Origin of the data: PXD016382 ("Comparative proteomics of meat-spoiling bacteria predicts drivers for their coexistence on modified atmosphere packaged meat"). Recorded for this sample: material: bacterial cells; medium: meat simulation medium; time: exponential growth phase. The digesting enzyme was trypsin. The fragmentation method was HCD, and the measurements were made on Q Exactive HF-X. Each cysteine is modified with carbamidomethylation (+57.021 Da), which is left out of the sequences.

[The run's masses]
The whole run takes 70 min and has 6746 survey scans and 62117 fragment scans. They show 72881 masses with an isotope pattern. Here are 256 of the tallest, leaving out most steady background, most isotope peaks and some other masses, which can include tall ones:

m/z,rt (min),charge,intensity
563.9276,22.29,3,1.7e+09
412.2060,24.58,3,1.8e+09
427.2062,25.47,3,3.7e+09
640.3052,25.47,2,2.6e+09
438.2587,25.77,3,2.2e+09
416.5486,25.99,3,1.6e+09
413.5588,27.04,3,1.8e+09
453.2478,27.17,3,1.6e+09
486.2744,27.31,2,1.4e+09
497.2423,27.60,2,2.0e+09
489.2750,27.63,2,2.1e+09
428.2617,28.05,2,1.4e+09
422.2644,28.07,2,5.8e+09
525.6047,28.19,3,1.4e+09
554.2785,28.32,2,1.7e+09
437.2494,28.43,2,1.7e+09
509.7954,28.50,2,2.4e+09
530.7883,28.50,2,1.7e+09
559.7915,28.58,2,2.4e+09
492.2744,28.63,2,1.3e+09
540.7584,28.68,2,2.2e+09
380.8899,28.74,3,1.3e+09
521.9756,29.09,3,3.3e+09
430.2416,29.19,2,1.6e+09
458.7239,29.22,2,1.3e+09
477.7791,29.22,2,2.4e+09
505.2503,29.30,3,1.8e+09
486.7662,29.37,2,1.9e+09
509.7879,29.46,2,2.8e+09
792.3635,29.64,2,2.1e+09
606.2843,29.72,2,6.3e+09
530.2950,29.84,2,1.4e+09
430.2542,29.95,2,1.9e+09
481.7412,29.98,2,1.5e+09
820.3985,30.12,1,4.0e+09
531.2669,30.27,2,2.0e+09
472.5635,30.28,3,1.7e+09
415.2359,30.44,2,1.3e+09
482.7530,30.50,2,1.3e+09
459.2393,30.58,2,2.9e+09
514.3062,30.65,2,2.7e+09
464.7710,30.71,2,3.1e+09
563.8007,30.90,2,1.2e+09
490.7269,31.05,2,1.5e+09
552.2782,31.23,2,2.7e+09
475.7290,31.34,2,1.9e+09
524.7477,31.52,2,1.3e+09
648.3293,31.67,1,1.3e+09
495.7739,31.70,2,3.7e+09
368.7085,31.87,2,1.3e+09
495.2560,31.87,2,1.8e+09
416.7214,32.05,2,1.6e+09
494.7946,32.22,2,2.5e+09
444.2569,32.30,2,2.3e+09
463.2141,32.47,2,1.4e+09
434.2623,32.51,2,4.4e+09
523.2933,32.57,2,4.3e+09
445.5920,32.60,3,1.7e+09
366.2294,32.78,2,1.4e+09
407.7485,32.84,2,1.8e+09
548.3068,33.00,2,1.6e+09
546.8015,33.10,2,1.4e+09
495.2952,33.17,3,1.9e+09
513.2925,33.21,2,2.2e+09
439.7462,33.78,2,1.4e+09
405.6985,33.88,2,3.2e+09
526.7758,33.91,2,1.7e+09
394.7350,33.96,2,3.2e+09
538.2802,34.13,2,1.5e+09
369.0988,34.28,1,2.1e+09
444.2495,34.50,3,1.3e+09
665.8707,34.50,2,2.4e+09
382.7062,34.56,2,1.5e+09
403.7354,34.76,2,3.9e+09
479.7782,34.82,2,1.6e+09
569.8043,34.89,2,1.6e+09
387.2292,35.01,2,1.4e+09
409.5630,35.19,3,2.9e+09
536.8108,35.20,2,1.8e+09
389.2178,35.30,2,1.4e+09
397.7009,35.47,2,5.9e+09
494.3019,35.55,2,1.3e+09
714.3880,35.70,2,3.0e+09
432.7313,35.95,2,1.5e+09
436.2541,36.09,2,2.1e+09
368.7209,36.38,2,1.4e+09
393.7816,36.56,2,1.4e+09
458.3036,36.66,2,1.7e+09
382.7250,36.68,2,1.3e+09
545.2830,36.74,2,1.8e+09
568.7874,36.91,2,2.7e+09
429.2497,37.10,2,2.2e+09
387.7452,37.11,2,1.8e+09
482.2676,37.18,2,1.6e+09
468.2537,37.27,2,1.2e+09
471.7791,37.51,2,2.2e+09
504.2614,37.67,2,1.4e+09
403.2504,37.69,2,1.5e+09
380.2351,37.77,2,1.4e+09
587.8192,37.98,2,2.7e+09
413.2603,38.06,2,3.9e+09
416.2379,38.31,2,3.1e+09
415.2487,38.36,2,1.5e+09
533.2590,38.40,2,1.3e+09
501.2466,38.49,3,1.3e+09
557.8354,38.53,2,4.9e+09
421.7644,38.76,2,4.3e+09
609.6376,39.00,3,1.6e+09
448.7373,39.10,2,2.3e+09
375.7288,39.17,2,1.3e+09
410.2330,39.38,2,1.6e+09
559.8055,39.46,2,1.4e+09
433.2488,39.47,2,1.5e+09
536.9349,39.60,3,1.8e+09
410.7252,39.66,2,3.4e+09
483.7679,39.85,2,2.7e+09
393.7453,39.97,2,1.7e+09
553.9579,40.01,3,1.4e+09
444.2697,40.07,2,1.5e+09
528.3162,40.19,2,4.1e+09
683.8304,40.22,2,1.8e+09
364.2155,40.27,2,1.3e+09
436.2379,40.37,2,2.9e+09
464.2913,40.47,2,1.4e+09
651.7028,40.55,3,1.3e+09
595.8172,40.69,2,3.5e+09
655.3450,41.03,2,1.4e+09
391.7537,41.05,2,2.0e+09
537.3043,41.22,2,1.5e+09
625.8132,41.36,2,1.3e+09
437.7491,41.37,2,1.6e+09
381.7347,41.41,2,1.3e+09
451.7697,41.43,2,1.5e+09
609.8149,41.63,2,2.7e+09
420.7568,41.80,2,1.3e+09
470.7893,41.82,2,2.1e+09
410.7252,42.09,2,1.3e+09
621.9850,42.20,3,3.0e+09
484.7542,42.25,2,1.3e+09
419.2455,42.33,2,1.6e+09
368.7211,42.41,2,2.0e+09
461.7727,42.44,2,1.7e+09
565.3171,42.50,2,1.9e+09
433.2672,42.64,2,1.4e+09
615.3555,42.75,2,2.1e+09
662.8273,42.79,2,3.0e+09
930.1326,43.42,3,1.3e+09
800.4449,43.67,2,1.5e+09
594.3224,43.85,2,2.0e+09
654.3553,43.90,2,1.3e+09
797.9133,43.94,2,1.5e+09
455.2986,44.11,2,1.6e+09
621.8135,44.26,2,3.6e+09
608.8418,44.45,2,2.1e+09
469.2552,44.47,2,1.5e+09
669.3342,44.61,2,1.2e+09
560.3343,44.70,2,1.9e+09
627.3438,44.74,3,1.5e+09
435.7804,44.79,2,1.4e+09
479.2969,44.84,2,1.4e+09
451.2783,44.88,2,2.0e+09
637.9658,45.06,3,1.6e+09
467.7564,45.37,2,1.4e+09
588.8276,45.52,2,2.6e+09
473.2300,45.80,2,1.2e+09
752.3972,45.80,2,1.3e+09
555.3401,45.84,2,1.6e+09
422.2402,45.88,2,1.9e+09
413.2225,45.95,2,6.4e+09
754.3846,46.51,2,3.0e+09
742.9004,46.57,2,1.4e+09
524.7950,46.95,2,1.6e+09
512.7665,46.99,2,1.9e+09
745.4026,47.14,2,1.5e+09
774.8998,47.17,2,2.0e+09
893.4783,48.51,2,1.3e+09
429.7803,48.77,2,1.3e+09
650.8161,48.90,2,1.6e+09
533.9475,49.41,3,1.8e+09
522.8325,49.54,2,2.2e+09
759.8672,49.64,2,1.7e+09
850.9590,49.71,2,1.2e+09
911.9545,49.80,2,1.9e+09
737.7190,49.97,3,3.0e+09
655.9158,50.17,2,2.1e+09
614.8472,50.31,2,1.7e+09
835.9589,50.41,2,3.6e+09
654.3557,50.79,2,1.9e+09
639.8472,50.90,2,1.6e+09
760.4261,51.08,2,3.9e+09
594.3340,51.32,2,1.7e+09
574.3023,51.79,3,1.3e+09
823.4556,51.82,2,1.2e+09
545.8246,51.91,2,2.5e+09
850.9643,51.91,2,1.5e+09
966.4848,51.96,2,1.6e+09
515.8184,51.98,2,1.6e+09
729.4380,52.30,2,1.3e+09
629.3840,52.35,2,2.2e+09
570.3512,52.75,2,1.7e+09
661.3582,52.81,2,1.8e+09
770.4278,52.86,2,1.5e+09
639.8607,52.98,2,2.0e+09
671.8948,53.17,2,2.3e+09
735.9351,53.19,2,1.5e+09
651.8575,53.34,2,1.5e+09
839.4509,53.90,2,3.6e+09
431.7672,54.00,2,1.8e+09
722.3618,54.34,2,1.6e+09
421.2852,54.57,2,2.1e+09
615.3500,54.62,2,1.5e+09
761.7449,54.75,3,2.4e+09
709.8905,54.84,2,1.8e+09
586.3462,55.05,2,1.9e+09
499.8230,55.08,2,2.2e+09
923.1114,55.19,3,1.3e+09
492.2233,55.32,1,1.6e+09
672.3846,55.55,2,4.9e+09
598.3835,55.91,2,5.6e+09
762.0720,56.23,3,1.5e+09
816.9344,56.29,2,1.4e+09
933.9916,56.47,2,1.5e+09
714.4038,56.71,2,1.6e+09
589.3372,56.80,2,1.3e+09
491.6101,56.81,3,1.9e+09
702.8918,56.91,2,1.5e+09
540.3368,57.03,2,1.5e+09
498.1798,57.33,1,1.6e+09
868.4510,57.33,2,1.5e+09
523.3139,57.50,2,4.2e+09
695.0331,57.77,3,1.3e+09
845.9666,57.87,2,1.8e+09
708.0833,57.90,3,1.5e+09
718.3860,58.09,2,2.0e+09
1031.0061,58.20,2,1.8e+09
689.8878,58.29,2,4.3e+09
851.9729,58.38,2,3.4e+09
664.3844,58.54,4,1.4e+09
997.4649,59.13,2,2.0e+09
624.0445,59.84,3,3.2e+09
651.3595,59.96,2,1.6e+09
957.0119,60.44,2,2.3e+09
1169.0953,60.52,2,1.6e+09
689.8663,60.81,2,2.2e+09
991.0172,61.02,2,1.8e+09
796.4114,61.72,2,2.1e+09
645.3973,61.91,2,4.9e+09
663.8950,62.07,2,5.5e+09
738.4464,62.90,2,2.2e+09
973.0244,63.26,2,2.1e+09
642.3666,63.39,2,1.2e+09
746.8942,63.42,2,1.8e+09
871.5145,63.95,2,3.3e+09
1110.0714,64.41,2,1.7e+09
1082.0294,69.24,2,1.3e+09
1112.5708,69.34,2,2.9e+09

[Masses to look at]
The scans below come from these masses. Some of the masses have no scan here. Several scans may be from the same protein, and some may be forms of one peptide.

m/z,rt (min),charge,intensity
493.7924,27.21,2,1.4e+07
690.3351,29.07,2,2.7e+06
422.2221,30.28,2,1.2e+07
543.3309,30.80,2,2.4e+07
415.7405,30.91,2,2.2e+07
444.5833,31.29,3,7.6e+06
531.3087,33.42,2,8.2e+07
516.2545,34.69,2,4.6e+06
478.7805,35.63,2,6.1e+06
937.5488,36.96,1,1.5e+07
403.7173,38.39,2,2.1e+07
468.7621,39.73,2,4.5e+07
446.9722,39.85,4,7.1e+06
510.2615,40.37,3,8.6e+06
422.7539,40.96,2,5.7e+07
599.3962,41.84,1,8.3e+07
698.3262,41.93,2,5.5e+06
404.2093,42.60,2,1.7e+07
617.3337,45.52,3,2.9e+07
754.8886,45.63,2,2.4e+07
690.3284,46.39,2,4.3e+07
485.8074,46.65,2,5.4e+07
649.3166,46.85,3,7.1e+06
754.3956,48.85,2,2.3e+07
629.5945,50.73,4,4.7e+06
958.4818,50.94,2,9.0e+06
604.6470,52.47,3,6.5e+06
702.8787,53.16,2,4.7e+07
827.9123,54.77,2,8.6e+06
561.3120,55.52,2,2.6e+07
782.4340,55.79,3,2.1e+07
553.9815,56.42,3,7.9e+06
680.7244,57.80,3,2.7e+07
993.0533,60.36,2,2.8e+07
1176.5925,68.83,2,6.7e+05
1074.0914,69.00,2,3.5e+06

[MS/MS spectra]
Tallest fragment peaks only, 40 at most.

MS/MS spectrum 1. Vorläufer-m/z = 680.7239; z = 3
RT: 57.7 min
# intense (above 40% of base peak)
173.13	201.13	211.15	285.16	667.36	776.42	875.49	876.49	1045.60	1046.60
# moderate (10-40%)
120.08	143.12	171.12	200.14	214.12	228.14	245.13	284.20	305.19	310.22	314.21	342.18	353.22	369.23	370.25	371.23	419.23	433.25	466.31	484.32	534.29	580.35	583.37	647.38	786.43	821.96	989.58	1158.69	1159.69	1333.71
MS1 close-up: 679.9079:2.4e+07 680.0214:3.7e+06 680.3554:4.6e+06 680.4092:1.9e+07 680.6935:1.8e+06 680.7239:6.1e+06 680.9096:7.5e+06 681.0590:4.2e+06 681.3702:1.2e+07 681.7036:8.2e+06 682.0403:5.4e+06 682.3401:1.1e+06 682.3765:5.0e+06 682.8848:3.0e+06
Hits:
1. VANLPLVPEAHIPDQLWK (confidence 0.90)
Annotated peaks: a2 = 143.12; b2 = 171.12; b3 = 285.16; internal-PLV = 310.22; y11^2 = 667.36; y6 = 786.43; y14^2 = 821.96; y11 = 1333.71

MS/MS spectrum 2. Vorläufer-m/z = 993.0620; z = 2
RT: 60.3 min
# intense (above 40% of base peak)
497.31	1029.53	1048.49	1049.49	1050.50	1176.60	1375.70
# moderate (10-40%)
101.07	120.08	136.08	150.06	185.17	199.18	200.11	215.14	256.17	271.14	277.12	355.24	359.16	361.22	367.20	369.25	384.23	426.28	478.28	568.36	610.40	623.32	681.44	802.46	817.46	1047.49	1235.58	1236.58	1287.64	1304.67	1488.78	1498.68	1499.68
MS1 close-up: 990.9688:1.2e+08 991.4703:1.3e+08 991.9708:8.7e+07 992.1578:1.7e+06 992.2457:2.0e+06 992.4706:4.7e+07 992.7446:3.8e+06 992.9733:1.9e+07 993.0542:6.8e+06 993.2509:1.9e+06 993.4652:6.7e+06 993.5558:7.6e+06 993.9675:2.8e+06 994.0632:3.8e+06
Hits:
1. LIQAALAQFPDLEVDVSR (confidence 0.90)
Annotated peaks: imm. Q = 101.07; imm. F = 120.08; a2 = 199.18; internal-QA = 200.11; internal-AAL = 256.17; internal-QAA = 271.14; b3 = 355.24; y3 = 361.22; internal-IQAA = 384.23; b4 = 426.28; b5 = 497.31; b6 = 610.40; b7 = 681.44; y7 = 817.46; y9 = 1029.53; y10 = 1176.60; y11-NH3 = 1287.64; y11 = 1304.67; y12 = 1375.70; y13 = 1488.78

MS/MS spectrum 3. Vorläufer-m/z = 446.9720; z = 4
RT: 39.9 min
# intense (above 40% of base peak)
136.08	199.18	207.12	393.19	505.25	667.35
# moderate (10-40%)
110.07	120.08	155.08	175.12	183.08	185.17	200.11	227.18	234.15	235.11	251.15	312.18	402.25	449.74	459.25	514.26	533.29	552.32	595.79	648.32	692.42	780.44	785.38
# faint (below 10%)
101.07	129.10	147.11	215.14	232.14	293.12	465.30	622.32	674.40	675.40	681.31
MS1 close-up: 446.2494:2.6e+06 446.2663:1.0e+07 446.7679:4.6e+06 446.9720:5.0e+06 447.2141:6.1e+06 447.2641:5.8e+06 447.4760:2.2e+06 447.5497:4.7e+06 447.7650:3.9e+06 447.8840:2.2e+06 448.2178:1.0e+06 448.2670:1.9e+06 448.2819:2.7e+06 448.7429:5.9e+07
Hits:
1. EAGALHQLNDNYFHR (confidence 0.60)
Annotated peaks: imm. H = 110.07; imm. F = 120.08; imm. Y = 136.08; y1 = 175.12; b2-H2O = 183.08; y3 = 459.25; y4 = 622.32

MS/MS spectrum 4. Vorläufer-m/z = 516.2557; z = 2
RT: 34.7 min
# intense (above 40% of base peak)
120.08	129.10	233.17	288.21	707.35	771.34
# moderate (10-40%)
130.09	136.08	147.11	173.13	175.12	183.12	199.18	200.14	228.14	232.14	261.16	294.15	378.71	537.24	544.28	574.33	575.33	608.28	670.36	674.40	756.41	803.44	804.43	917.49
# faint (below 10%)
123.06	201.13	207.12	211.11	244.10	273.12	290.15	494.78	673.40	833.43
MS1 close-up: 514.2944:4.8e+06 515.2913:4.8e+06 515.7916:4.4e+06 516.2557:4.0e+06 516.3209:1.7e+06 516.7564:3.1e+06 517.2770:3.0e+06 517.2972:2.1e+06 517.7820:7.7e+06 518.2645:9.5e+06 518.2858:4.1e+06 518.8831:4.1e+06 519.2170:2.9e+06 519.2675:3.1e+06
Hits:
1. FLYANEM[+15.9949]K (confidence 0.99)
Annotated peaks: imm. F = 120.08; y1-H2O = 129.10; y1-NH3 = 130.09; imm. Y = 136.08; y1 = 147.11; a2 = 233.17; b2 = 261.16; y2 = 294.15; y4 = 537.24; y5-CH4SO = 544.28; y5 = 608.28; y6-CH4SO = 707.35; y6 = 771.34

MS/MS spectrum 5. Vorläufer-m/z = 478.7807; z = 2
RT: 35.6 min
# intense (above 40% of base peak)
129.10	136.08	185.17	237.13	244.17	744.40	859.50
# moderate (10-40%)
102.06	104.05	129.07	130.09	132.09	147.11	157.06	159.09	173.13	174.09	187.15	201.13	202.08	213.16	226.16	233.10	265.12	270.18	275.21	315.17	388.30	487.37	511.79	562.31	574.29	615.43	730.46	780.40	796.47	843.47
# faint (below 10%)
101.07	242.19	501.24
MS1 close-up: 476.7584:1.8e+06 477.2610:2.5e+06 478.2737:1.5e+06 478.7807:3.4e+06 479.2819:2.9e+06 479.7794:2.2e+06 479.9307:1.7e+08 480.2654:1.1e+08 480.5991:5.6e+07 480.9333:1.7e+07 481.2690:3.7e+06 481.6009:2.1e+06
Hits:
1. IVGLTNDPK (confidence 0.99)
Annotated peaks: y1-H2O = 129.10; y1-NH3 = 130.09; y1 = 147.11; a2 = 185.17; b2 = 213.16; y2-H2O = 226.16; y4^2 = 237.13; a3 = 242.19; y2 = 244.17; b3 = 270.18; y5 = 574.29; y7 = 744.40; y8 = 843.47

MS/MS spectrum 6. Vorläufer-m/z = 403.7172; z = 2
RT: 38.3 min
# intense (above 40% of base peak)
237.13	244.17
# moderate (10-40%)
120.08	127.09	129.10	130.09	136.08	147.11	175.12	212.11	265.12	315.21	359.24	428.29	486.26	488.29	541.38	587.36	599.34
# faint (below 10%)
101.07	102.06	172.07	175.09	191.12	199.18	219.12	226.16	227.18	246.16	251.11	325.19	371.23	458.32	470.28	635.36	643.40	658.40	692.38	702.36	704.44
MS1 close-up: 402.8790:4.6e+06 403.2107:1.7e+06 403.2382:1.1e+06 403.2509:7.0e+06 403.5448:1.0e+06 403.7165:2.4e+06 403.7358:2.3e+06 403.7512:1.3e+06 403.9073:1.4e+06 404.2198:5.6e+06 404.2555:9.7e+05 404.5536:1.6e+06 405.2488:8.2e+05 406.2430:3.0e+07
Hits:
1. NGFELAR (confidence 0.99)
Annotated peaks: imm. E = 102.06; imm. F = 120.08; b2 = 172.07; y1 = 175.12; y2 = 246.16; y3 = 359.24; y4-H2O = 470.28; y4 = 488.29; y5 = 635.36; y6 = 692.38
Likely also present: TYIIAPK [z=2] - y1 = 147.11; y2 = 244.17; b2 = 265.12; y3 = 315.21; y4 = 428.29; y5 = 541.38; y6 = 704.44

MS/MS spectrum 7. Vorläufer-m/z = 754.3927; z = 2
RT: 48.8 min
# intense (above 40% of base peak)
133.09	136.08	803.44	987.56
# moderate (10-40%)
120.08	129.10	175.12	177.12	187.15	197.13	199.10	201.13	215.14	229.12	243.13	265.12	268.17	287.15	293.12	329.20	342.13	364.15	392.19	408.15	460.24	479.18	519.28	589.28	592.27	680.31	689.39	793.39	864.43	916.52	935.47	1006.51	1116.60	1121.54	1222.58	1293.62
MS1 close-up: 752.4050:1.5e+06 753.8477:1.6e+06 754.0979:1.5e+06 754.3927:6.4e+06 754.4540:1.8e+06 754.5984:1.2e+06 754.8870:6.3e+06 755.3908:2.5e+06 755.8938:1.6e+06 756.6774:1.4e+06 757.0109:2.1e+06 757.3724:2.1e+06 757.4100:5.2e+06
Hits:
1. IDYEAINGLATEAK (confidence 0.99)
Annotated peaks: y1-H2O = 129.10; imm. Y = 136.08; a2 = 201.13; b2 = 229.12; internal-YEA = 364.15; b3 = 392.19; internal-DYE = 408.15; internal-DYEA = 479.18; y5 = 519.28; b5 = 592.27; y7 = 689.39; y8 = 803.44; y9 = 916.52; y10 = 987.56; y11 = 1116.60
Likely also present: LTATDAAAINEFDR [z=2] - y1 = 175.12; b2 = 215.14; y5 = 680.31; y6 = 793.39; y7 = 864.43; y8 = 935.47; y9 = 1006.51; y10 = 1121.54; y11 = 1222.58; y12 = 1293.62

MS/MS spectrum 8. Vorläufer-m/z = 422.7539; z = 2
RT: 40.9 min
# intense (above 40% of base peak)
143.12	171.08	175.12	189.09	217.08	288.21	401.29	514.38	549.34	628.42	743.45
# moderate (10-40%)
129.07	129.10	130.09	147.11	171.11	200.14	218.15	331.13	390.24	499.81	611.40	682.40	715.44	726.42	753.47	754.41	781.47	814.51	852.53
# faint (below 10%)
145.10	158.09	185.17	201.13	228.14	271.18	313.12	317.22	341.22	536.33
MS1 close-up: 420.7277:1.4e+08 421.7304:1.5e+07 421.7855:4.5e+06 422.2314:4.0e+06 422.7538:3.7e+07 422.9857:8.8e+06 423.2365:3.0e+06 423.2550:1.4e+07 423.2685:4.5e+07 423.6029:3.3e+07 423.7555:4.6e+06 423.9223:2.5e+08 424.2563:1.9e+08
Hits:
1. TDNLILR (confidence 0.99)
Annotated peaks: y1-NH3 = 158.09; y1 = 175.12; a2 = 189.09; internal-NL-CO = 200.14; b2 = 217.08; internal-NL = 228.14; y2-NH3 = 271.18; y2 = 288.21; b3-H2O = 313.12; b3 = 331.13; internal-NLI = 341.22; y3 = 401.29; y4 = 514.38; y5-NH3 = 611.40; y5 = 628.42; y6-NH3 = 726.42; y6 = 743.45

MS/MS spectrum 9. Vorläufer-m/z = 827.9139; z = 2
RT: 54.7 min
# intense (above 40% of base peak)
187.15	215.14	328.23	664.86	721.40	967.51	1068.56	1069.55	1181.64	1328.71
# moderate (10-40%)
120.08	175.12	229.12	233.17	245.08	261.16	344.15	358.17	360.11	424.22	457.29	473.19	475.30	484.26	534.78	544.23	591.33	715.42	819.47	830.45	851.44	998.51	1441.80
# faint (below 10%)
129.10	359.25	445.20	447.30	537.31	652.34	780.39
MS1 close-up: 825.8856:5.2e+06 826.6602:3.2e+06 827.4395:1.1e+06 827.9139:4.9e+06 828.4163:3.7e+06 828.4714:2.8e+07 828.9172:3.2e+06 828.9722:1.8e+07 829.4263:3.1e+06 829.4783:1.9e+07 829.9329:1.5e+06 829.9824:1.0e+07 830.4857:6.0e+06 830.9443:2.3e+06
Hits:
1. IDDELAFAQDLYNK (confidence 0.99)
Annotated peaks: imm. F = 120.08; y1-H2O = 129.10; b2 = 229.12; y2 = 261.16; b3 = 344.15; internal-DEL = 358.17; internal-DDE = 360.11; y3 = 424.22; a4 = 445.20; b4 = 473.19; y4 = 537.31; y5 = 652.34; y6 = 780.39; y7 = 851.44; y8 = 998.51; y9 = 1069.55
Likely also present: TIIFITHDLNEALR [z=2] - y1 = 175.12; b2 = 215.14; b3 = 328.23; y3 = 359.25; b4 = 475.30; y6 = 715.42; y7 = 830.45; y8 = 967.51; y9 = 1068.56; y10 = 1181.64; y11 = 1328.71; y12 = 1441.80

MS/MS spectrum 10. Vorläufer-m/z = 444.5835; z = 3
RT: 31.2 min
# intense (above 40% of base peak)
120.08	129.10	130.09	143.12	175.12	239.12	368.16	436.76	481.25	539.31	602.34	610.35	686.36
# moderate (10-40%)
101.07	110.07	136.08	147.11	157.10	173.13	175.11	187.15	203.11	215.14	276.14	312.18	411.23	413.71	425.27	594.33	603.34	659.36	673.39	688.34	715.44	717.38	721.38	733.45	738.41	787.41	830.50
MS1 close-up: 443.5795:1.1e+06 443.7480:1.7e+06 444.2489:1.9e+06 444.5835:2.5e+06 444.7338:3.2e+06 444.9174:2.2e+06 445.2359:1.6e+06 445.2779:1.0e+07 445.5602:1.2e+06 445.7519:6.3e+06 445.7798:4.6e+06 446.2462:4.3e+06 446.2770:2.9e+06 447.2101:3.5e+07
Hits:
1. THEIIQANLHR (confidence 0.99)
Annotated peaks: imm. Q = 101.07; imm. H = 110.07; y1 = 175.12; b2 = 239.12; y2 = 312.18; b3 = 368.16; y3 = 425.27; b4 = 481.25; y4 = 539.31; b5 = 594.33; y5 = 610.35; y6-NH3 = 721.38; y6 = 738.41

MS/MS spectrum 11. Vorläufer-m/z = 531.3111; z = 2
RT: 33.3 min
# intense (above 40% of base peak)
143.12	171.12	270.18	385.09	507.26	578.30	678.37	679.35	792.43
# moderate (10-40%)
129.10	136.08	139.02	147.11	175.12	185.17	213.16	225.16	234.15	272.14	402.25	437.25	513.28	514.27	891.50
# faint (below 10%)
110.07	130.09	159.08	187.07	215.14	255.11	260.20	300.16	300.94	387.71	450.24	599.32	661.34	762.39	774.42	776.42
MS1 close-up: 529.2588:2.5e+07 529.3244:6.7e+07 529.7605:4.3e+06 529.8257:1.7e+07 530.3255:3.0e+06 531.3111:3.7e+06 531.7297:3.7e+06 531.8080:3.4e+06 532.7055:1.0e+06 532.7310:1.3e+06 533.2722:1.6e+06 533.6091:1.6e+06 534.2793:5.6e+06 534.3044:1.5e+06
Hits:
1. AVVLTAGTSSR (confidence 0.99)
Annotated peaks: a2 = 143.12; internal-GT = 159.08; b2 = 171.12; y1 = 175.12; internal-VL-CO = 185.17; internal-VL = 213.16; internal-LT = 215.14; b3 = 270.18; y8-H2O^2 = 387.71; y9-H2O^2 = 437.25; y4 = 450.24; y5 = 507.26; y6 = 578.30; y7-H2O = 661.34; y7 = 679.35; y8-H2O = 774.42; y8 = 792.43; y9 = 891.50

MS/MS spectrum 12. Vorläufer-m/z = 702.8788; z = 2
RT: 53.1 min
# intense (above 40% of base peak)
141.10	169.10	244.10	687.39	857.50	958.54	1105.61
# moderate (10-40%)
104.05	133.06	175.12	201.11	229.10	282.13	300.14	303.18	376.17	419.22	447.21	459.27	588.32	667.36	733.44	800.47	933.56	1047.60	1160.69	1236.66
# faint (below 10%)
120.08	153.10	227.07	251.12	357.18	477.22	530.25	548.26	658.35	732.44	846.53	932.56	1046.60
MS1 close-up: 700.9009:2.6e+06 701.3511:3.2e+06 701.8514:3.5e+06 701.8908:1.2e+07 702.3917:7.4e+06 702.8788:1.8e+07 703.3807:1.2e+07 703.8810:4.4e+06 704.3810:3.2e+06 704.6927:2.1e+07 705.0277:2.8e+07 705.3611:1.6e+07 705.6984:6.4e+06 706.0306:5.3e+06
Hits:
1. APMFTGIVEGVGAR (confidence 0.99)
Annotated peaks: imm. M = 104.05; imm. F = 120.08; a2 = 141.10; b2 = 169.10; y1 = 175.12; internal-PM-CO = 201.11; internal-PM = 229.10; b3-H2O = 282.13; b3 = 300.14; y3 = 303.18; internal-PMF = 376.17; a4 = 419.22; b4 = 447.21; y5 = 459.27; internal-PMFT = 477.22; b5-H2O = 530.25; b5 = 548.26; y6 = 588.32; y13-H2O^2 = 658.35; y13^2 = 667.36; y7 = 687.39; y8 = 800.47; y9 = 857.50; y10 = 958.54; y11 = 1105.61; y12 = 1236.66

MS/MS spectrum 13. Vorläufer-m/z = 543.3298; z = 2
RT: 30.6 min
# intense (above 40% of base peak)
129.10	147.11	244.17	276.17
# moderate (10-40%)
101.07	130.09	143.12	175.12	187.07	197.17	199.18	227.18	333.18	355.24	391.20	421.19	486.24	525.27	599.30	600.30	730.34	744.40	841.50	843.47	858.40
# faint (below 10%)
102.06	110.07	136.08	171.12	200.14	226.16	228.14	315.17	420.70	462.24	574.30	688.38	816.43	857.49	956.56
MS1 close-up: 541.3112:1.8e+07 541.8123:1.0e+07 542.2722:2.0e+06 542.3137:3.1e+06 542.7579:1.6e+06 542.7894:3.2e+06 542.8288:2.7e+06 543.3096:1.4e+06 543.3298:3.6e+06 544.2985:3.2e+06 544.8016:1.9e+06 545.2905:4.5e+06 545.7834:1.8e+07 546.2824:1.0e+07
Hits:
1. KIVGLTNDPK picked at isotope +1 (confidence 0.99)
Annotated peaks: y1-H2O = 129.10; y1-NH3 = 130.09; y1 = 147.11; y2-H2O = 226.16; y2 = 244.17; y7 = 744.40; y8 = 843.47; y9 = 956.56

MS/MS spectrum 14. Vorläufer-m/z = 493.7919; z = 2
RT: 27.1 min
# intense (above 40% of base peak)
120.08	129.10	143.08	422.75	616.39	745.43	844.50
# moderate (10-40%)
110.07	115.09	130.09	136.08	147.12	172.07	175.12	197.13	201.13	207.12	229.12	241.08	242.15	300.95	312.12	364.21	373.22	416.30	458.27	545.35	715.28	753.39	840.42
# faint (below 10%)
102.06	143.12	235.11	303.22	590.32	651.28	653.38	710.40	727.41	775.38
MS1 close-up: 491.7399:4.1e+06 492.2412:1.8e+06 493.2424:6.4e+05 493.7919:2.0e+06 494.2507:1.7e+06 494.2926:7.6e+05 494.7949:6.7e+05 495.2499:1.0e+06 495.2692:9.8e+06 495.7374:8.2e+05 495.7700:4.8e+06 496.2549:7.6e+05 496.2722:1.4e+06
Hits:
1. AAVEAEIKR (confidence 0.99)
Annotated peaks: imm. E = 102.06; a2 = 115.09; b2 = 143.08; y1 = 175.12; internal-VE-CO = 201.13; internal-VE = 229.12; b3 = 242.15; y2 = 303.22; y6-H2O^2 = 364.21; y6^2 = 373.22; y3 = 416.30; y7^2 = 422.75; y8^2 = 458.27; y4 = 545.35; y5 = 616.39; y6-H2O = 727.41; y6 = 745.43; y7 = 844.50

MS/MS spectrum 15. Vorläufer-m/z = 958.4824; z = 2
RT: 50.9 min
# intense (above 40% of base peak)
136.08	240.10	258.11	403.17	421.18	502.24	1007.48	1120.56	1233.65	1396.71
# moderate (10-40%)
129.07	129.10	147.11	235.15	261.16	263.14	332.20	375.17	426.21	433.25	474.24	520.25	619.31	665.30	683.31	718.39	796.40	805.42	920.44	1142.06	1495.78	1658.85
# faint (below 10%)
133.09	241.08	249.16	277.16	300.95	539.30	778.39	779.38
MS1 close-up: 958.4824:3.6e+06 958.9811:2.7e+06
Hits:
1. EQYVYIISDSVGETANK (confidence 0.99)
Annotated peaks: y1-H2O = 129.10; imm. Y = 136.08; y1 = 147.11; internal-YV-CO = 235.15; b2-H2O = 240.10; b2-NH3 = 241.08; internal-YI-CO = 249.16; b2 = 258.11; y2 = 261.16; internal-YV = 263.14; internal-YI = 277.16; y3 = 332.20; b3-H2O = 403.17; b3 = 421.18; internal-YVY = 426.21; y4 = 433.25; b4-H2O = 502.24; b4 = 520.25; internal-YVYI = 539.30; y6 = 619.31; b5-H2O = 665.30; b5 = 683.31; y7 = 718.39; b6-H2O = 778.39; b6 = 796.40; y8 = 805.42; y9 = 920.44; y10 = 1007.48; y11 = 1120.56; y12 = 1233.65; y13 = 1396.71; y14 = 1495.78; y15 = 1658.85

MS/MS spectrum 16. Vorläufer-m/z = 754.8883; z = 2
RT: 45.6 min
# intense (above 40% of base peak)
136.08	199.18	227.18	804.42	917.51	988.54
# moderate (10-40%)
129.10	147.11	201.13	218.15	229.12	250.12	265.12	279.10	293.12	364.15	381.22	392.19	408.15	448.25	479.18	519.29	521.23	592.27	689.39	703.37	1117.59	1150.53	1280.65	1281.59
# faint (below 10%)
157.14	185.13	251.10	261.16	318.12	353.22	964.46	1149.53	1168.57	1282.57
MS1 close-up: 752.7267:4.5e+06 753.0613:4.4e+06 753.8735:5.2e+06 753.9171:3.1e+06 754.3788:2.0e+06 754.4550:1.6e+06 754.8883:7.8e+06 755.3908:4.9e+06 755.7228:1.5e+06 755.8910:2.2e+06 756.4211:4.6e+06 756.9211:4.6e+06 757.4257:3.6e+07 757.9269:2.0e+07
Relative to scan 7, this peptide measures about 0.99 Da heavier. Recurring here: that scan's b2, b3, b5, y5 and y7. Shifted by that mass: that scan's y8 to 804.42, y9 to 917.51, y10 to 988.54, y11 to 1117.59.
Hits:
1. IDYEAIN[+0.9840]GLATEAK (confidence 0.99)
Annotated peaks: y1-H2O = 129.10; imm. Y = 136.08; y1 = 147.11; internal-AI-CO = 157.14; internal-AI = 185.13; a2 = 201.13; y2 = 218.15; b2 = 229.12; internal-DY-CO = 251.10; internal-YE-CO = 265.12; internal-DY = 279.10; internal-YE = 293.12; internal-YEA = 364.15; b3 = 392.19; internal-DYE = 408.15; y4 = 448.25; internal-DYEA = 479.18; y5 = 519.29; b4 = 521.23; b5 = 592.27; y7 = 689.39; y8 = 804.42; y9 = 917.51; y10 = 988.54; y11 = 1117.59; y12 = 1280.65

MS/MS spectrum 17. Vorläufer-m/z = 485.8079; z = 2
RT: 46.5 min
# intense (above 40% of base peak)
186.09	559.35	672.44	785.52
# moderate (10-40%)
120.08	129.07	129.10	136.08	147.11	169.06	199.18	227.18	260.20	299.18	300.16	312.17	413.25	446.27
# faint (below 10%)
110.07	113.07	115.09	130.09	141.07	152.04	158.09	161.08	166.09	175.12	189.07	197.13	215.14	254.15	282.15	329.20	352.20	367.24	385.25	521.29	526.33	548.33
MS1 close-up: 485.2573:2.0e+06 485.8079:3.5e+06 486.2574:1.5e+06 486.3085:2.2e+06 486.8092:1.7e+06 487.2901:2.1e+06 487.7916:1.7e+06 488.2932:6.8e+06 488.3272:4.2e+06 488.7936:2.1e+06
Hits:
1. GQIIIGELK (confidence 0.99)
Annotated peaks: y1-H2O = 129.10; y1-NH3 = 130.09; y1 = 147.11; a2 = 158.09; b2-NH3 = 169.06; b2 = 186.09; internal-II-CO = 199.18; internal-II = 227.18; y2 = 260.20; b3-NH3 = 282.15; b3 = 299.18; internal-IGE = 300.16; internal-IIGE = 413.25; y4 = 446.27; y5 = 559.35; y6 = 672.44; y7 = 785.52

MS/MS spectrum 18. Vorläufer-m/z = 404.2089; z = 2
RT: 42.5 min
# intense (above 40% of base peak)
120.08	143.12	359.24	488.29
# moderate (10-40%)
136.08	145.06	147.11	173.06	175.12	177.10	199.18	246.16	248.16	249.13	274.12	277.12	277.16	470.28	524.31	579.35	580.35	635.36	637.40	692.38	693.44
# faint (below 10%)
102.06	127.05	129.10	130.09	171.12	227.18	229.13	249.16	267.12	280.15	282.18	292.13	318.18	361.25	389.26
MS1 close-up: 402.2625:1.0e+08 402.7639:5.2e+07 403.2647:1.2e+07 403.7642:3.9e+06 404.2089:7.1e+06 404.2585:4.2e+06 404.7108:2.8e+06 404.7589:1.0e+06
Compared with scan 6, the neutral mass is about 0.98 Da heavier. The peaks in common include that scan's y1, y2, y3, y4, y5 and y6. Shifted by that mass: scan 6's b2 to 173.06.
Hits:
1. N[+0.9840]GFELAR (confidence 0.99)
Annotated peaks: imm. E = 102.06; imm. F = 120.08; a2 = 145.06; b2 = 173.06; y1 = 175.12; y2-NH3 = 229.13; y2 = 246.16; internal-FE-CO = 249.13; internal-FE = 277.12; a3 = 292.13; y5^2 = 318.18; y3 = 359.24; y4-H2O = 470.28; y4 = 488.29; y5 = 635.36; y6 = 692.38

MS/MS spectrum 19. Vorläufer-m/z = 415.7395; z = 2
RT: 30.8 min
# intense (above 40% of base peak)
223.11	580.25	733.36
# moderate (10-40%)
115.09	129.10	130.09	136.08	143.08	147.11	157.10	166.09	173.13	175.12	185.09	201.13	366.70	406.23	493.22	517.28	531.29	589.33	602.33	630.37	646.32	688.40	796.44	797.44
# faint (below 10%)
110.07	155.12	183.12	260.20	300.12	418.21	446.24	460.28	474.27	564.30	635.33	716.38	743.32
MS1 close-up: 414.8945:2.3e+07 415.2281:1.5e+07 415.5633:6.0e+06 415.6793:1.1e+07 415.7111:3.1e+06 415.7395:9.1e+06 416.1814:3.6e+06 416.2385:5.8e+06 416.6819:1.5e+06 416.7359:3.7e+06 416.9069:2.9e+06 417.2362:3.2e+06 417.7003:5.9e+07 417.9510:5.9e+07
Compared with scan 14, the neutral mass is about 156.10 Da lighter. The peaks in common include scan 14's b2. Moved by the same mass: that scan's y2 to 147.11 (y1 here), y3 to 260.20 (y2 here), y5 to 460.28 (y4 here), y6 to 589.33 (y5 here), y7 to 688.40 (y6 here).
Hits:
1. AAVEAEIK (confidence 0.99)
Annotated peaks: a2 = 115.09; y1-H2O = 129.10; y1-NH3 = 130.09; b2 = 143.08; y1 = 147.11; y2 = 260.20; y4 = 460.28; y5 = 589.33; y6 = 688.40

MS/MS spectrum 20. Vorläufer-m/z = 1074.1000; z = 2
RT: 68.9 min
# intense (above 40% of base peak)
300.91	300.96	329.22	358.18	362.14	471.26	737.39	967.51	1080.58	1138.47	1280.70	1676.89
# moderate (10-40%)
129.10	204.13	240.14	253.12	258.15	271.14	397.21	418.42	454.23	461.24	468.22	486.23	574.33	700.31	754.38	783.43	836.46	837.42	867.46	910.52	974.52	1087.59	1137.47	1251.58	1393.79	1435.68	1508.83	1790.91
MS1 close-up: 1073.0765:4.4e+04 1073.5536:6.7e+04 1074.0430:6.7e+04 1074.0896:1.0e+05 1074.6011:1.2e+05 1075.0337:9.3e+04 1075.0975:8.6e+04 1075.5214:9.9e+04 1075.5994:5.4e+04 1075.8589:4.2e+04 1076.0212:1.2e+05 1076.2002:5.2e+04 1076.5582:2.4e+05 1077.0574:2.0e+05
Hits:
1. ISGVNPADISILMVYIEQGK (confidence 0.90)
Annotated peaks: y1-H2O = 129.10; y2 = 204.13; b3-H2O = 240.14; b3 = 258.15; internal-GVN = 271.14; internal-SGVN = 358.18; b5-NH3 = 454.23; y4 = 461.24; b5 = 471.26; y5 = 574.33; y6 = 737.39; b8 = 754.38; y7 = 836.46; b9 = 867.46; y8 = 967.51; y9 = 1080.58; y11 = 1280.70; y12 = 1393.79; y13 = 1508.83; y15 = 1676.89

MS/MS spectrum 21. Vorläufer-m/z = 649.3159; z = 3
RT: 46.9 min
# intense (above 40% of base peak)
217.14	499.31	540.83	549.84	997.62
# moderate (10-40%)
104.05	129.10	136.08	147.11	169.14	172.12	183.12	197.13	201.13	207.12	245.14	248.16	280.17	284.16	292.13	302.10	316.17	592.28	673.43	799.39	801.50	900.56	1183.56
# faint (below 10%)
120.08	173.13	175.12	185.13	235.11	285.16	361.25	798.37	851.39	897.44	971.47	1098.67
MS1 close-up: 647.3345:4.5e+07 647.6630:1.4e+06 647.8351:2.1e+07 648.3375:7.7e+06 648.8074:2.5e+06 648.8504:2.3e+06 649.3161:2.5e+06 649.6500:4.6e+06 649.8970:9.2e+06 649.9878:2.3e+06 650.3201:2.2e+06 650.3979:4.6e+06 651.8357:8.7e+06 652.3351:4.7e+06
Hits:
1. MIAYGLNPDTAYSDMKR (confidence 0.90)
Annotated peaks: imm. M = 104.05; imm. Y = 136.08; y1 = 175.12; a2 = 217.14; b2 = 245.14; internal-GLN = 285.16; internal-AYG = 292.13; b3 = 316.17; y10^2 = 592.28; y6 = 799.39; y8 = 971.47; y10 = 1183.56
Likely also present: LSTPVQQALLTK [z=2] - y1 = 147.11; b2 = 201.13; y2 = 248.16; y3 = 361.25; y6 = 673.43; y7 = 801.50; y8 = 900.56; y9 = 997.62; y10 = 1098.67

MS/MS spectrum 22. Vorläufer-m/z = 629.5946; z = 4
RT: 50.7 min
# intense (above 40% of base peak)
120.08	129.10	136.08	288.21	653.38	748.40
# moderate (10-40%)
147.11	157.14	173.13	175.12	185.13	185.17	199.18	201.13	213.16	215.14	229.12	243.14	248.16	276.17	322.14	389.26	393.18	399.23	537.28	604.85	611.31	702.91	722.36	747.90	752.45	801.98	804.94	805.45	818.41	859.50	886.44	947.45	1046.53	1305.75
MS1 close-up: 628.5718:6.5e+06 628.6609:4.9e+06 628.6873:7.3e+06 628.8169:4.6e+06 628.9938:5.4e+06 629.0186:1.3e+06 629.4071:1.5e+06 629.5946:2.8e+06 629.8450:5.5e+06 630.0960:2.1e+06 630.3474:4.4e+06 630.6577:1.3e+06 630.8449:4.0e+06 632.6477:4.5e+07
Hits:
1. TGYAIEYDVVVPHQLRPSLETK (confidence 0.90)
Annotated peaks: y1-H2O = 129.10; imm. Y = 136.08; y1 = 147.11; y2 = 248.16; b3 = 322.14; b4 = 393.18; y10^2 = 604.85; y11^2 = 653.38; y12^2 = 702.91; y13^2 = 752.45; y14^2 = 801.98; y21^3 = 805.45; y15^2 = 859.50; y11 = 1305.75

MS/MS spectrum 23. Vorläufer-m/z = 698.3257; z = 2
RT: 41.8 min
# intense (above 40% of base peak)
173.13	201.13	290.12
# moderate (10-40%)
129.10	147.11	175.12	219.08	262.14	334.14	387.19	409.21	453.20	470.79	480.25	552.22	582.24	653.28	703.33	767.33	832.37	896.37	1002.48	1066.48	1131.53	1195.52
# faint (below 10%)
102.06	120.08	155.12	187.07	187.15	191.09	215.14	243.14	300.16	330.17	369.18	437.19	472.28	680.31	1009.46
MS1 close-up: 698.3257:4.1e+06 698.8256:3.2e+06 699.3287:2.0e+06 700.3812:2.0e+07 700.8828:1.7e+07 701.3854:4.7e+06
Hits:
1. SIEGLENAEMM[+15.9949]R (confidence 0.55)
2. SIEGLENAEM[+15.9949]MR (confidence 0.45)
Localization is not certain.
Annotated peaks under the best match: imm. E = 102.06; a2 = 173.13; y1 = 175.12; internal-EG = 187.07; b2 = 201.13; internal-IE-CO = 215.14; internal-IE = 243.14; internal-IEG = 300.16; b3 = 330.17; b4-H2O = 369.18; b4 = 387.19; y3 = 453.20; y4 = 582.24; y5 = 653.28; y6-CH4SO = 703.33; y6 = 767.33; y7-CH4SO = 832.37; y7 = 896.37; y9-CH4SO = 1002.48; y8 = 1009.46; y9 = 1066.48; y10-CH4SO = 1131.53; y10 = 1195.52

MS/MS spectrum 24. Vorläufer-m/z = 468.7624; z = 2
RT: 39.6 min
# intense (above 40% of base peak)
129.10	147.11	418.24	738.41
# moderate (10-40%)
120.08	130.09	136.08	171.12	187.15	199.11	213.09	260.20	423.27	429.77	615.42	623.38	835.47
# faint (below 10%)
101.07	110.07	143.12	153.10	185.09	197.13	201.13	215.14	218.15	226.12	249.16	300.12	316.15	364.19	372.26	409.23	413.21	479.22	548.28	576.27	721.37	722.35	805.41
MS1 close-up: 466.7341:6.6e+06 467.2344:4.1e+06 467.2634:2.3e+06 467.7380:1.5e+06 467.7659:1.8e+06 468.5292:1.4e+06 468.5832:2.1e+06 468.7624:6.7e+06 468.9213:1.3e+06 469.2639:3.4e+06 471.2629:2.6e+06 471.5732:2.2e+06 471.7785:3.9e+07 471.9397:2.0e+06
Hits:
1. TPDSLYLK (confidence 0.99)
Annotated peaks: y1-H2O = 129.10; y1-NH3 = 130.09; imm. Y = 136.08; y1 = 147.11; a2 = 171.12; internal-PD-CO = 185.09; b2 = 199.11; internal-SL = 201.13; internal-PD = 213.09; y2 = 260.20; internal-PDS = 300.12; internal-DSL = 316.15; internal-SLY = 364.19; y7-H2O^2 = 409.23; internal-PDSL = 413.21; y7^2 = 418.24; y3 = 423.27; internal-DSLY = 479.22; internal-PDSLY = 576.27; y5 = 623.38; y6 = 738.41; y7 = 835.47

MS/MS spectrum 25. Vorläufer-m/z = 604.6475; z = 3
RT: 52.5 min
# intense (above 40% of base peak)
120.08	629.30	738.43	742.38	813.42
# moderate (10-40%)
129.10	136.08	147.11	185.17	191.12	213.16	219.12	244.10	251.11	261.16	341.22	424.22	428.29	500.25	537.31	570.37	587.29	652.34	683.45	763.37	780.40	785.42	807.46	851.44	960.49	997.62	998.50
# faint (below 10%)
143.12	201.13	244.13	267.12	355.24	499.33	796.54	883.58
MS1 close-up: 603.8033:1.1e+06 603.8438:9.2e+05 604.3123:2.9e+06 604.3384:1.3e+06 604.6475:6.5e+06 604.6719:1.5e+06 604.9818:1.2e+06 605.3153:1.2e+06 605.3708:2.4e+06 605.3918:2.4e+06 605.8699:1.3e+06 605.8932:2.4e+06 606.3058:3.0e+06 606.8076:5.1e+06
Hits:
1. RIDDELAFAQDLYNK picked at isotope +1 (confidence 0.99)
Annotated peaks: imm. F = 120.08; y1-H2O = 129.10; imm. Y = 136.08; y1 = 147.11; internal-AF-CO = 191.12; internal-AF = 219.12; internal-QD = 244.10; y2-NH3 = 244.13; y2 = 261.16; y3 = 424.22; b4 = 500.25; y4 = 537.31; b5 = 629.30; y5 = 652.34; b6 = 742.38; y6-NH3 = 763.37; y6 = 780.40; a7 = 785.42; b7 = 813.42; y7 = 851.44; b8 = 960.49; y8 = 998.50

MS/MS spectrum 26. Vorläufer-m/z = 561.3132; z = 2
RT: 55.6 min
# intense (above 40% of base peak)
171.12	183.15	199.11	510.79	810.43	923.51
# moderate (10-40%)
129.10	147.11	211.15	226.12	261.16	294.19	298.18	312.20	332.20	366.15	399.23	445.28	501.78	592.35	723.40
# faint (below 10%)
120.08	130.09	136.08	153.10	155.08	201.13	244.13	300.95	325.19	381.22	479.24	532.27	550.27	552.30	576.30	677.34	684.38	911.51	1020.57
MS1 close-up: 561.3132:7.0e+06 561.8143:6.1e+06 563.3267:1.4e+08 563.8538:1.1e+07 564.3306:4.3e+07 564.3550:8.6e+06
Hits:
1. TPLSMFLANK (confidence 0.99)
Annotated peaks: imm. F = 120.08; y1-H2O = 129.10; y1-NH3 = 130.09; y1 = 147.11; a2 = 171.12; internal-PL-CO = 183.15; b2 = 199.11; internal-LS = 201.13; internal-PL = 211.15; y2-NH3 = 244.13; y2 = 261.16; b3-H2O = 294.19; internal-PLS = 298.18; b3 = 312.20; y3 = 332.20; internal-SMF = 366.15; b4-H2O = 381.22; b4 = 399.23; y4 = 445.28; internal-LSMF = 479.24; y9-H2O^2 = 501.78; y9^2 = 510.79; precursor-H2O^2 = 552.30; internal-PLSMF = 576.30; y5 = 592.35; b6 = 677.34; y6 = 723.40; y7 = 810.43; y8 = 923.51; y9 = 1020.57

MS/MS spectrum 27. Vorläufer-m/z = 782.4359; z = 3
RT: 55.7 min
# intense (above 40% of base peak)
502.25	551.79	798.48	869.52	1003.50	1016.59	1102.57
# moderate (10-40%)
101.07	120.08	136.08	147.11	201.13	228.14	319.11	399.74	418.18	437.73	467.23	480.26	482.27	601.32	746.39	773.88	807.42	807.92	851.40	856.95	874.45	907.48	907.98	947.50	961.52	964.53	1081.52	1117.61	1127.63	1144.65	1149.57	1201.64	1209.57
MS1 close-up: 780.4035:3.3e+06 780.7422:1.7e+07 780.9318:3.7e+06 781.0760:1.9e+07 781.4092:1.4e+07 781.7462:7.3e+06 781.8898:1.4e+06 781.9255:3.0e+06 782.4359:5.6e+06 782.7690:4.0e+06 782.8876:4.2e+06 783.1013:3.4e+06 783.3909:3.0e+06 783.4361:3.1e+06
Hits:
1. RPEISYQEVVQFAPAEIAVAK (confidence 0.90)
Annotated peaks: imm. Q = 101.07; imm. F = 120.08; imm. Y = 136.08; y1 = 147.11; y2-NH3 = 201.13; internal-VQ = 228.14; y8^2 = 399.74; b7^2 = 437.73; internal-PAEIA = 482.27; b8^2 = 502.25; b9^2 = 551.79; b10^2 = 601.32; b6 = 746.39; y8 = 798.48; y9 = 869.52; b7 = 874.45; b8 = 1003.50; y10 = 1016.59; b9 = 1102.57; y11-NH3 = 1127.63; y11 = 1144.65; b10 = 1201.64

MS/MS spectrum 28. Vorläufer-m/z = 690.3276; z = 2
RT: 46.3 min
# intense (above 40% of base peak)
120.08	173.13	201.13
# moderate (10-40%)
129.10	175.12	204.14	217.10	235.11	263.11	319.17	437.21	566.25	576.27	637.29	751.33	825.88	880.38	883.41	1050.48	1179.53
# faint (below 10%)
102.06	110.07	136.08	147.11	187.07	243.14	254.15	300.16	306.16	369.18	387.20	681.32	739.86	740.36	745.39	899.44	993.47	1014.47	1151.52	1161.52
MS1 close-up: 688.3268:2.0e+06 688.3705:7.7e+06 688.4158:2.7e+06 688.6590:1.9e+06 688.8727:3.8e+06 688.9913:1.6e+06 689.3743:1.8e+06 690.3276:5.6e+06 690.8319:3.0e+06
Hits:
1. SIEGLENAEMMR (confidence 0.99)
Annotated peaks: imm. E = 102.06; a2 = 173.13; y1 = 175.12; internal-EG = 187.07; b2 = 201.13; internal-IE = 243.14; internal-IEG = 300.16; y2 = 306.16; b4-H2O = 369.18; b4 = 387.20; y3 = 437.21; y4 = 566.25; y5 = 637.29; precursor-H2O^2 = 681.32; y6 = 751.33; y7 = 880.38; y8 = 993.47; y9 = 1050.48; y10-H2O = 1161.52; y10 = 1179.53

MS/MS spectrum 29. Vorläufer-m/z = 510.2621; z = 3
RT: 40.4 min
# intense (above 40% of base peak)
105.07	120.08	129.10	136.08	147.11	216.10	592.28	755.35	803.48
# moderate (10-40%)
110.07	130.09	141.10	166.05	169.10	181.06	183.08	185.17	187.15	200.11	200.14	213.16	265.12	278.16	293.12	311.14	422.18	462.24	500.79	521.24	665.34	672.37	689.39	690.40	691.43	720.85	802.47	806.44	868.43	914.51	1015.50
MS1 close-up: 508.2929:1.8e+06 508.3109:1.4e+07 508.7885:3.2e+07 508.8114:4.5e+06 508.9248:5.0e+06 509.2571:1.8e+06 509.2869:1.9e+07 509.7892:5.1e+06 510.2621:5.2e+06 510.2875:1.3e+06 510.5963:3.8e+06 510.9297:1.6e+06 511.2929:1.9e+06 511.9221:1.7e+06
Hits:
1. AQADKFLYANEMK (confidence 0.99)
Annotated peaks: imm. F = 120.08; y1-H2O = 129.10; y1-NH3 = 130.09; imm. Y = 136.08; y1 = 147.11; b2-NH3 = 183.08; b2 = 200.11; y2 = 278.16; internal-ADKF = 462.24; y4 = 521.24; y5 = 592.28; y11^2 = 665.34; y12-NH3^2 = 720.85; y6 = 755.35; y7 = 868.43; y8 = 1015.50

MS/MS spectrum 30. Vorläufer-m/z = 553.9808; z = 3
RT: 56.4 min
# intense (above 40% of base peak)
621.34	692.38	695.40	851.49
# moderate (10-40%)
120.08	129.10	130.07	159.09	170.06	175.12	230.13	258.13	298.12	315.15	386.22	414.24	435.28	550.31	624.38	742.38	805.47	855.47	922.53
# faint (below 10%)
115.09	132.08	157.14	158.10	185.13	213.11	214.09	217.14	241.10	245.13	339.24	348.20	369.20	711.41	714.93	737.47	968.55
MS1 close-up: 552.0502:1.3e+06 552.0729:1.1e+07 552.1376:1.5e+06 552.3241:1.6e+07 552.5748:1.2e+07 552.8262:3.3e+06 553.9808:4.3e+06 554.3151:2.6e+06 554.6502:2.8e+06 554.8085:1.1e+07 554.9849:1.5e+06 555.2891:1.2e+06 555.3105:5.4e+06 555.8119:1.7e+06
Hits:
1. GSSPLKDGILAADFLR (confidence 0.99)
Annotated peaks: imm. F = 120.08; y1 = 175.12; b3-H2O = 214.09; internal-PLK = 339.24; internal-LKDG = 414.24; y3 = 435.28; y4 = 550.31; y5 = 621.34; internal-PLKDGI = 624.38; y6 = 692.38; y13^2 = 714.93; b8 = 742.38; y7 = 805.47; b9 = 855.47; b10 = 968.55
Likely also present: WAGVPFYIR [z=2] - b2 = 258.13; b3 = 315.15; y5 = 695.40; y7 = 851.49; y8 = 922.53

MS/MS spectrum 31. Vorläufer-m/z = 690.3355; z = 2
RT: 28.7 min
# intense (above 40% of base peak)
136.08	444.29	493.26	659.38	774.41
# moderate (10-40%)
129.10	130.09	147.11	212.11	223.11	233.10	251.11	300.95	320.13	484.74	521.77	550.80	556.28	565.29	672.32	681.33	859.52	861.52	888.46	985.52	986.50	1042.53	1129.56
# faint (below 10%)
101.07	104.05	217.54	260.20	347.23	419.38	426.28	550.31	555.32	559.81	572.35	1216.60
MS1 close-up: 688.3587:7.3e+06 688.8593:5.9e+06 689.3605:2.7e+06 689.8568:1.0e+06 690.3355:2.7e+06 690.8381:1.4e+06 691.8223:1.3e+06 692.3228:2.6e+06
Hits:
1. YSSGPNN[+0.9840]SQPSIK (confidence 0.90)
2. YSSGPN[+0.9840]NSQPSIK (confidence 0.05)
Localization is not certain.
Annotated peaks under the best match: imm. Q = 101.07; y1-H2O = 129.10; y1-NH3 = 130.09; imm. Y = 136.08; y1 = 147.11; internal-PN = 212.11; a2 = 223.11; b2-H2O = 233.10; b2 = 251.11; y2 = 260.20; b3-H2O = 320.13; y3 = 347.23; y4-H2O = 426.28; y4 = 444.29; y9-NH3^2 = 484.74; y9^2 = 493.26; y10^2 = 521.77; y5-NH3 = 555.32; y11-H2O^2 = 556.28; y11^2 = 565.29; y5 = 572.35; y6 = 659.38; precursor-H2O^2 = 681.33; y7 = 774.41; y8 = 888.46; y9 = 985.52; y10 = 1042.53; y11 = 1129.56; y12 = 1216.60

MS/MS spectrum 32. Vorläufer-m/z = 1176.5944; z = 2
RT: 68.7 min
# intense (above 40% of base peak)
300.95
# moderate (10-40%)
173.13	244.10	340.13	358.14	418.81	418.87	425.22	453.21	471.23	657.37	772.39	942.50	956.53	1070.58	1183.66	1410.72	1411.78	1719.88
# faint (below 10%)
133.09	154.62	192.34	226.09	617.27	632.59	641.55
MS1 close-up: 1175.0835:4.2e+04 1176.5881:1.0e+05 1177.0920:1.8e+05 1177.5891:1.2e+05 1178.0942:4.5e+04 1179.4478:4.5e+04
Hits:
1. ENNLYCFDLLNPVIEEIEK (confidence 0.90)
Annotated peaks: b2-H2O = 226.09; b2 = 244.10; b3-H2O = 340.13; b3 = 358.14; b4-H2O = 453.21; y8 = 956.53; y9 = 1070.58; y10 = 1183.66; y12 = 1411.78

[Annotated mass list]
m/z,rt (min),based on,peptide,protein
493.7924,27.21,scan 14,AAVEAEIKR,mnmG
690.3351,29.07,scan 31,YSSGPNN[+0.9840]SQPSIK (site uncertain),mnmG
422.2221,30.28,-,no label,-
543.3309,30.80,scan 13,KIVGLTNDPK picked at isotope +1,"Putative pyruvate, phosphate dikinase regulatory protein (A0A5F0MBR8)"
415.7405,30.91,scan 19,AAVEAEIK,mnmG
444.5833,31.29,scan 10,THEIIQANLHR,mnmG
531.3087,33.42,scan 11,AVVLTAGTSSR,mnmG
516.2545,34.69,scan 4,FLYANEM[+15.9949]K,mnmG
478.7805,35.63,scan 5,IVGLTNDPK,"Putative pyruvate, phosphate dikinase regulatory protein (A0A5F0MBR8)"
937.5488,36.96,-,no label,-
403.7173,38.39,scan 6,NGFELAR,mnmG
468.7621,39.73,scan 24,TPDSLYLK,mnmG
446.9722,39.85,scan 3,EAGALHQLNDNYFHR (uncertain),"Putative pyruvate, phosphate dikinase regulatory protein (A0A5F0MBR8), if the peptide is right"
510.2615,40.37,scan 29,AQADKFLYANEMK,mnmG
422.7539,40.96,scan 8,TDNLILR,mnmG
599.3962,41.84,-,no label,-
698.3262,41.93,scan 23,SIEGLENAEMM[+15.9949]R (site uncertain),mnmG
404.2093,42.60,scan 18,N[+0.9840]GFELAR,mnmG
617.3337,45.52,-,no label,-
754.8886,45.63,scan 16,IDYEAIN[+0.9840]GLATEAK,mnmG
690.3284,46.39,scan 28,SIEGLENAEMMR,mnmG
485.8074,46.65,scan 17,GQIIIGELK,mnmG
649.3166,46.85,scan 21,MIAYGLNPDTAYSDMKR,"Putative pyruvate, phosphate dikinase regulatory protein (A0A5F0MBR8)"
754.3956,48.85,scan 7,IDYEAINGLATEAK,mnmG
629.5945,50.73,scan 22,TGYAIEYDVVVPHQLRPSLETK,mnmG
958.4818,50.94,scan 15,EQYVYIISDSVGETANK,"Putative pyruvate, phosphate dikinase regulatory protein (A0A5F0MBR8)"
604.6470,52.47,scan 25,RIDDELAFAQDLYNK picked at isotope +1,"Putative pyruvate, phosphate dikinase regulatory protein (A0A5F0MBR8)"
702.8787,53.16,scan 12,APMFTGIVEGVGAR,mnmG
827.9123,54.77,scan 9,IDDELAFAQDLYNK,"Putative pyruvate, phosphate dikinase regulatory protein (A0A5F0MBR8)"
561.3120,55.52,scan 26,TPLSMFLANK,"Putative pyruvate, phosphate dikinase regulatory protein (A0A5F0MBR8)"
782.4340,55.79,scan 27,RPEISYQEVVQFAPAEIAVAK,mnmG
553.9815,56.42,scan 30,GSSPLKDGILAADFLR,mnmG
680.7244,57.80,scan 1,VANLPLVPEAHIPDQLWK,"Putative pyruvate, phosphate dikinase regulatory protein (A0A5F0MBR8)"
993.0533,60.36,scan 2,LIQAALAQFPDLEVDVSR,"Putative pyruvate, phosphate dikinase regulatory protein (A0A5F0MBR8)"
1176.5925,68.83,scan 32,ENNLYCFDLLNPVIEEIEK,"Putative pyruvate, phosphate dikinase regulatory protein (A0A5F0MBR8)"
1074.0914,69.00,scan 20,ISGVNPADISILMVYIEQGK,mnmG

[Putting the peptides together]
- Scans 1, 2, 5, 9, 13, 15, 21, 25, 26 and 32: 10 peptides of Putative pyruvate, phosphate dikinase regulatory protein (CKN69_09690, A0A5F0MBR8). These scans cover residues 6-40, 83-101, 159-168, 172-189, 194-203 and 213-243 of its 276 residues. Scan 3 may belong here too.
- Scans 4, 6, 7, 8, 10, 11, 12, 14, 16, 17, 18, 19, 20, 22, 23, 24, 27, 28, 29, 30 and 31: 18 peptides of tRNA uridine 5-carboxymethylaminomethyl modification enzyme MnmG (mnmG, A0AAW8RDJ3). These scans cover residues 99-111, 117-123, 152-184, 192-198, 233-240, 254-278, 330-363, 474-482, 502-538, 576-589 and 606-625 of its 631 residues.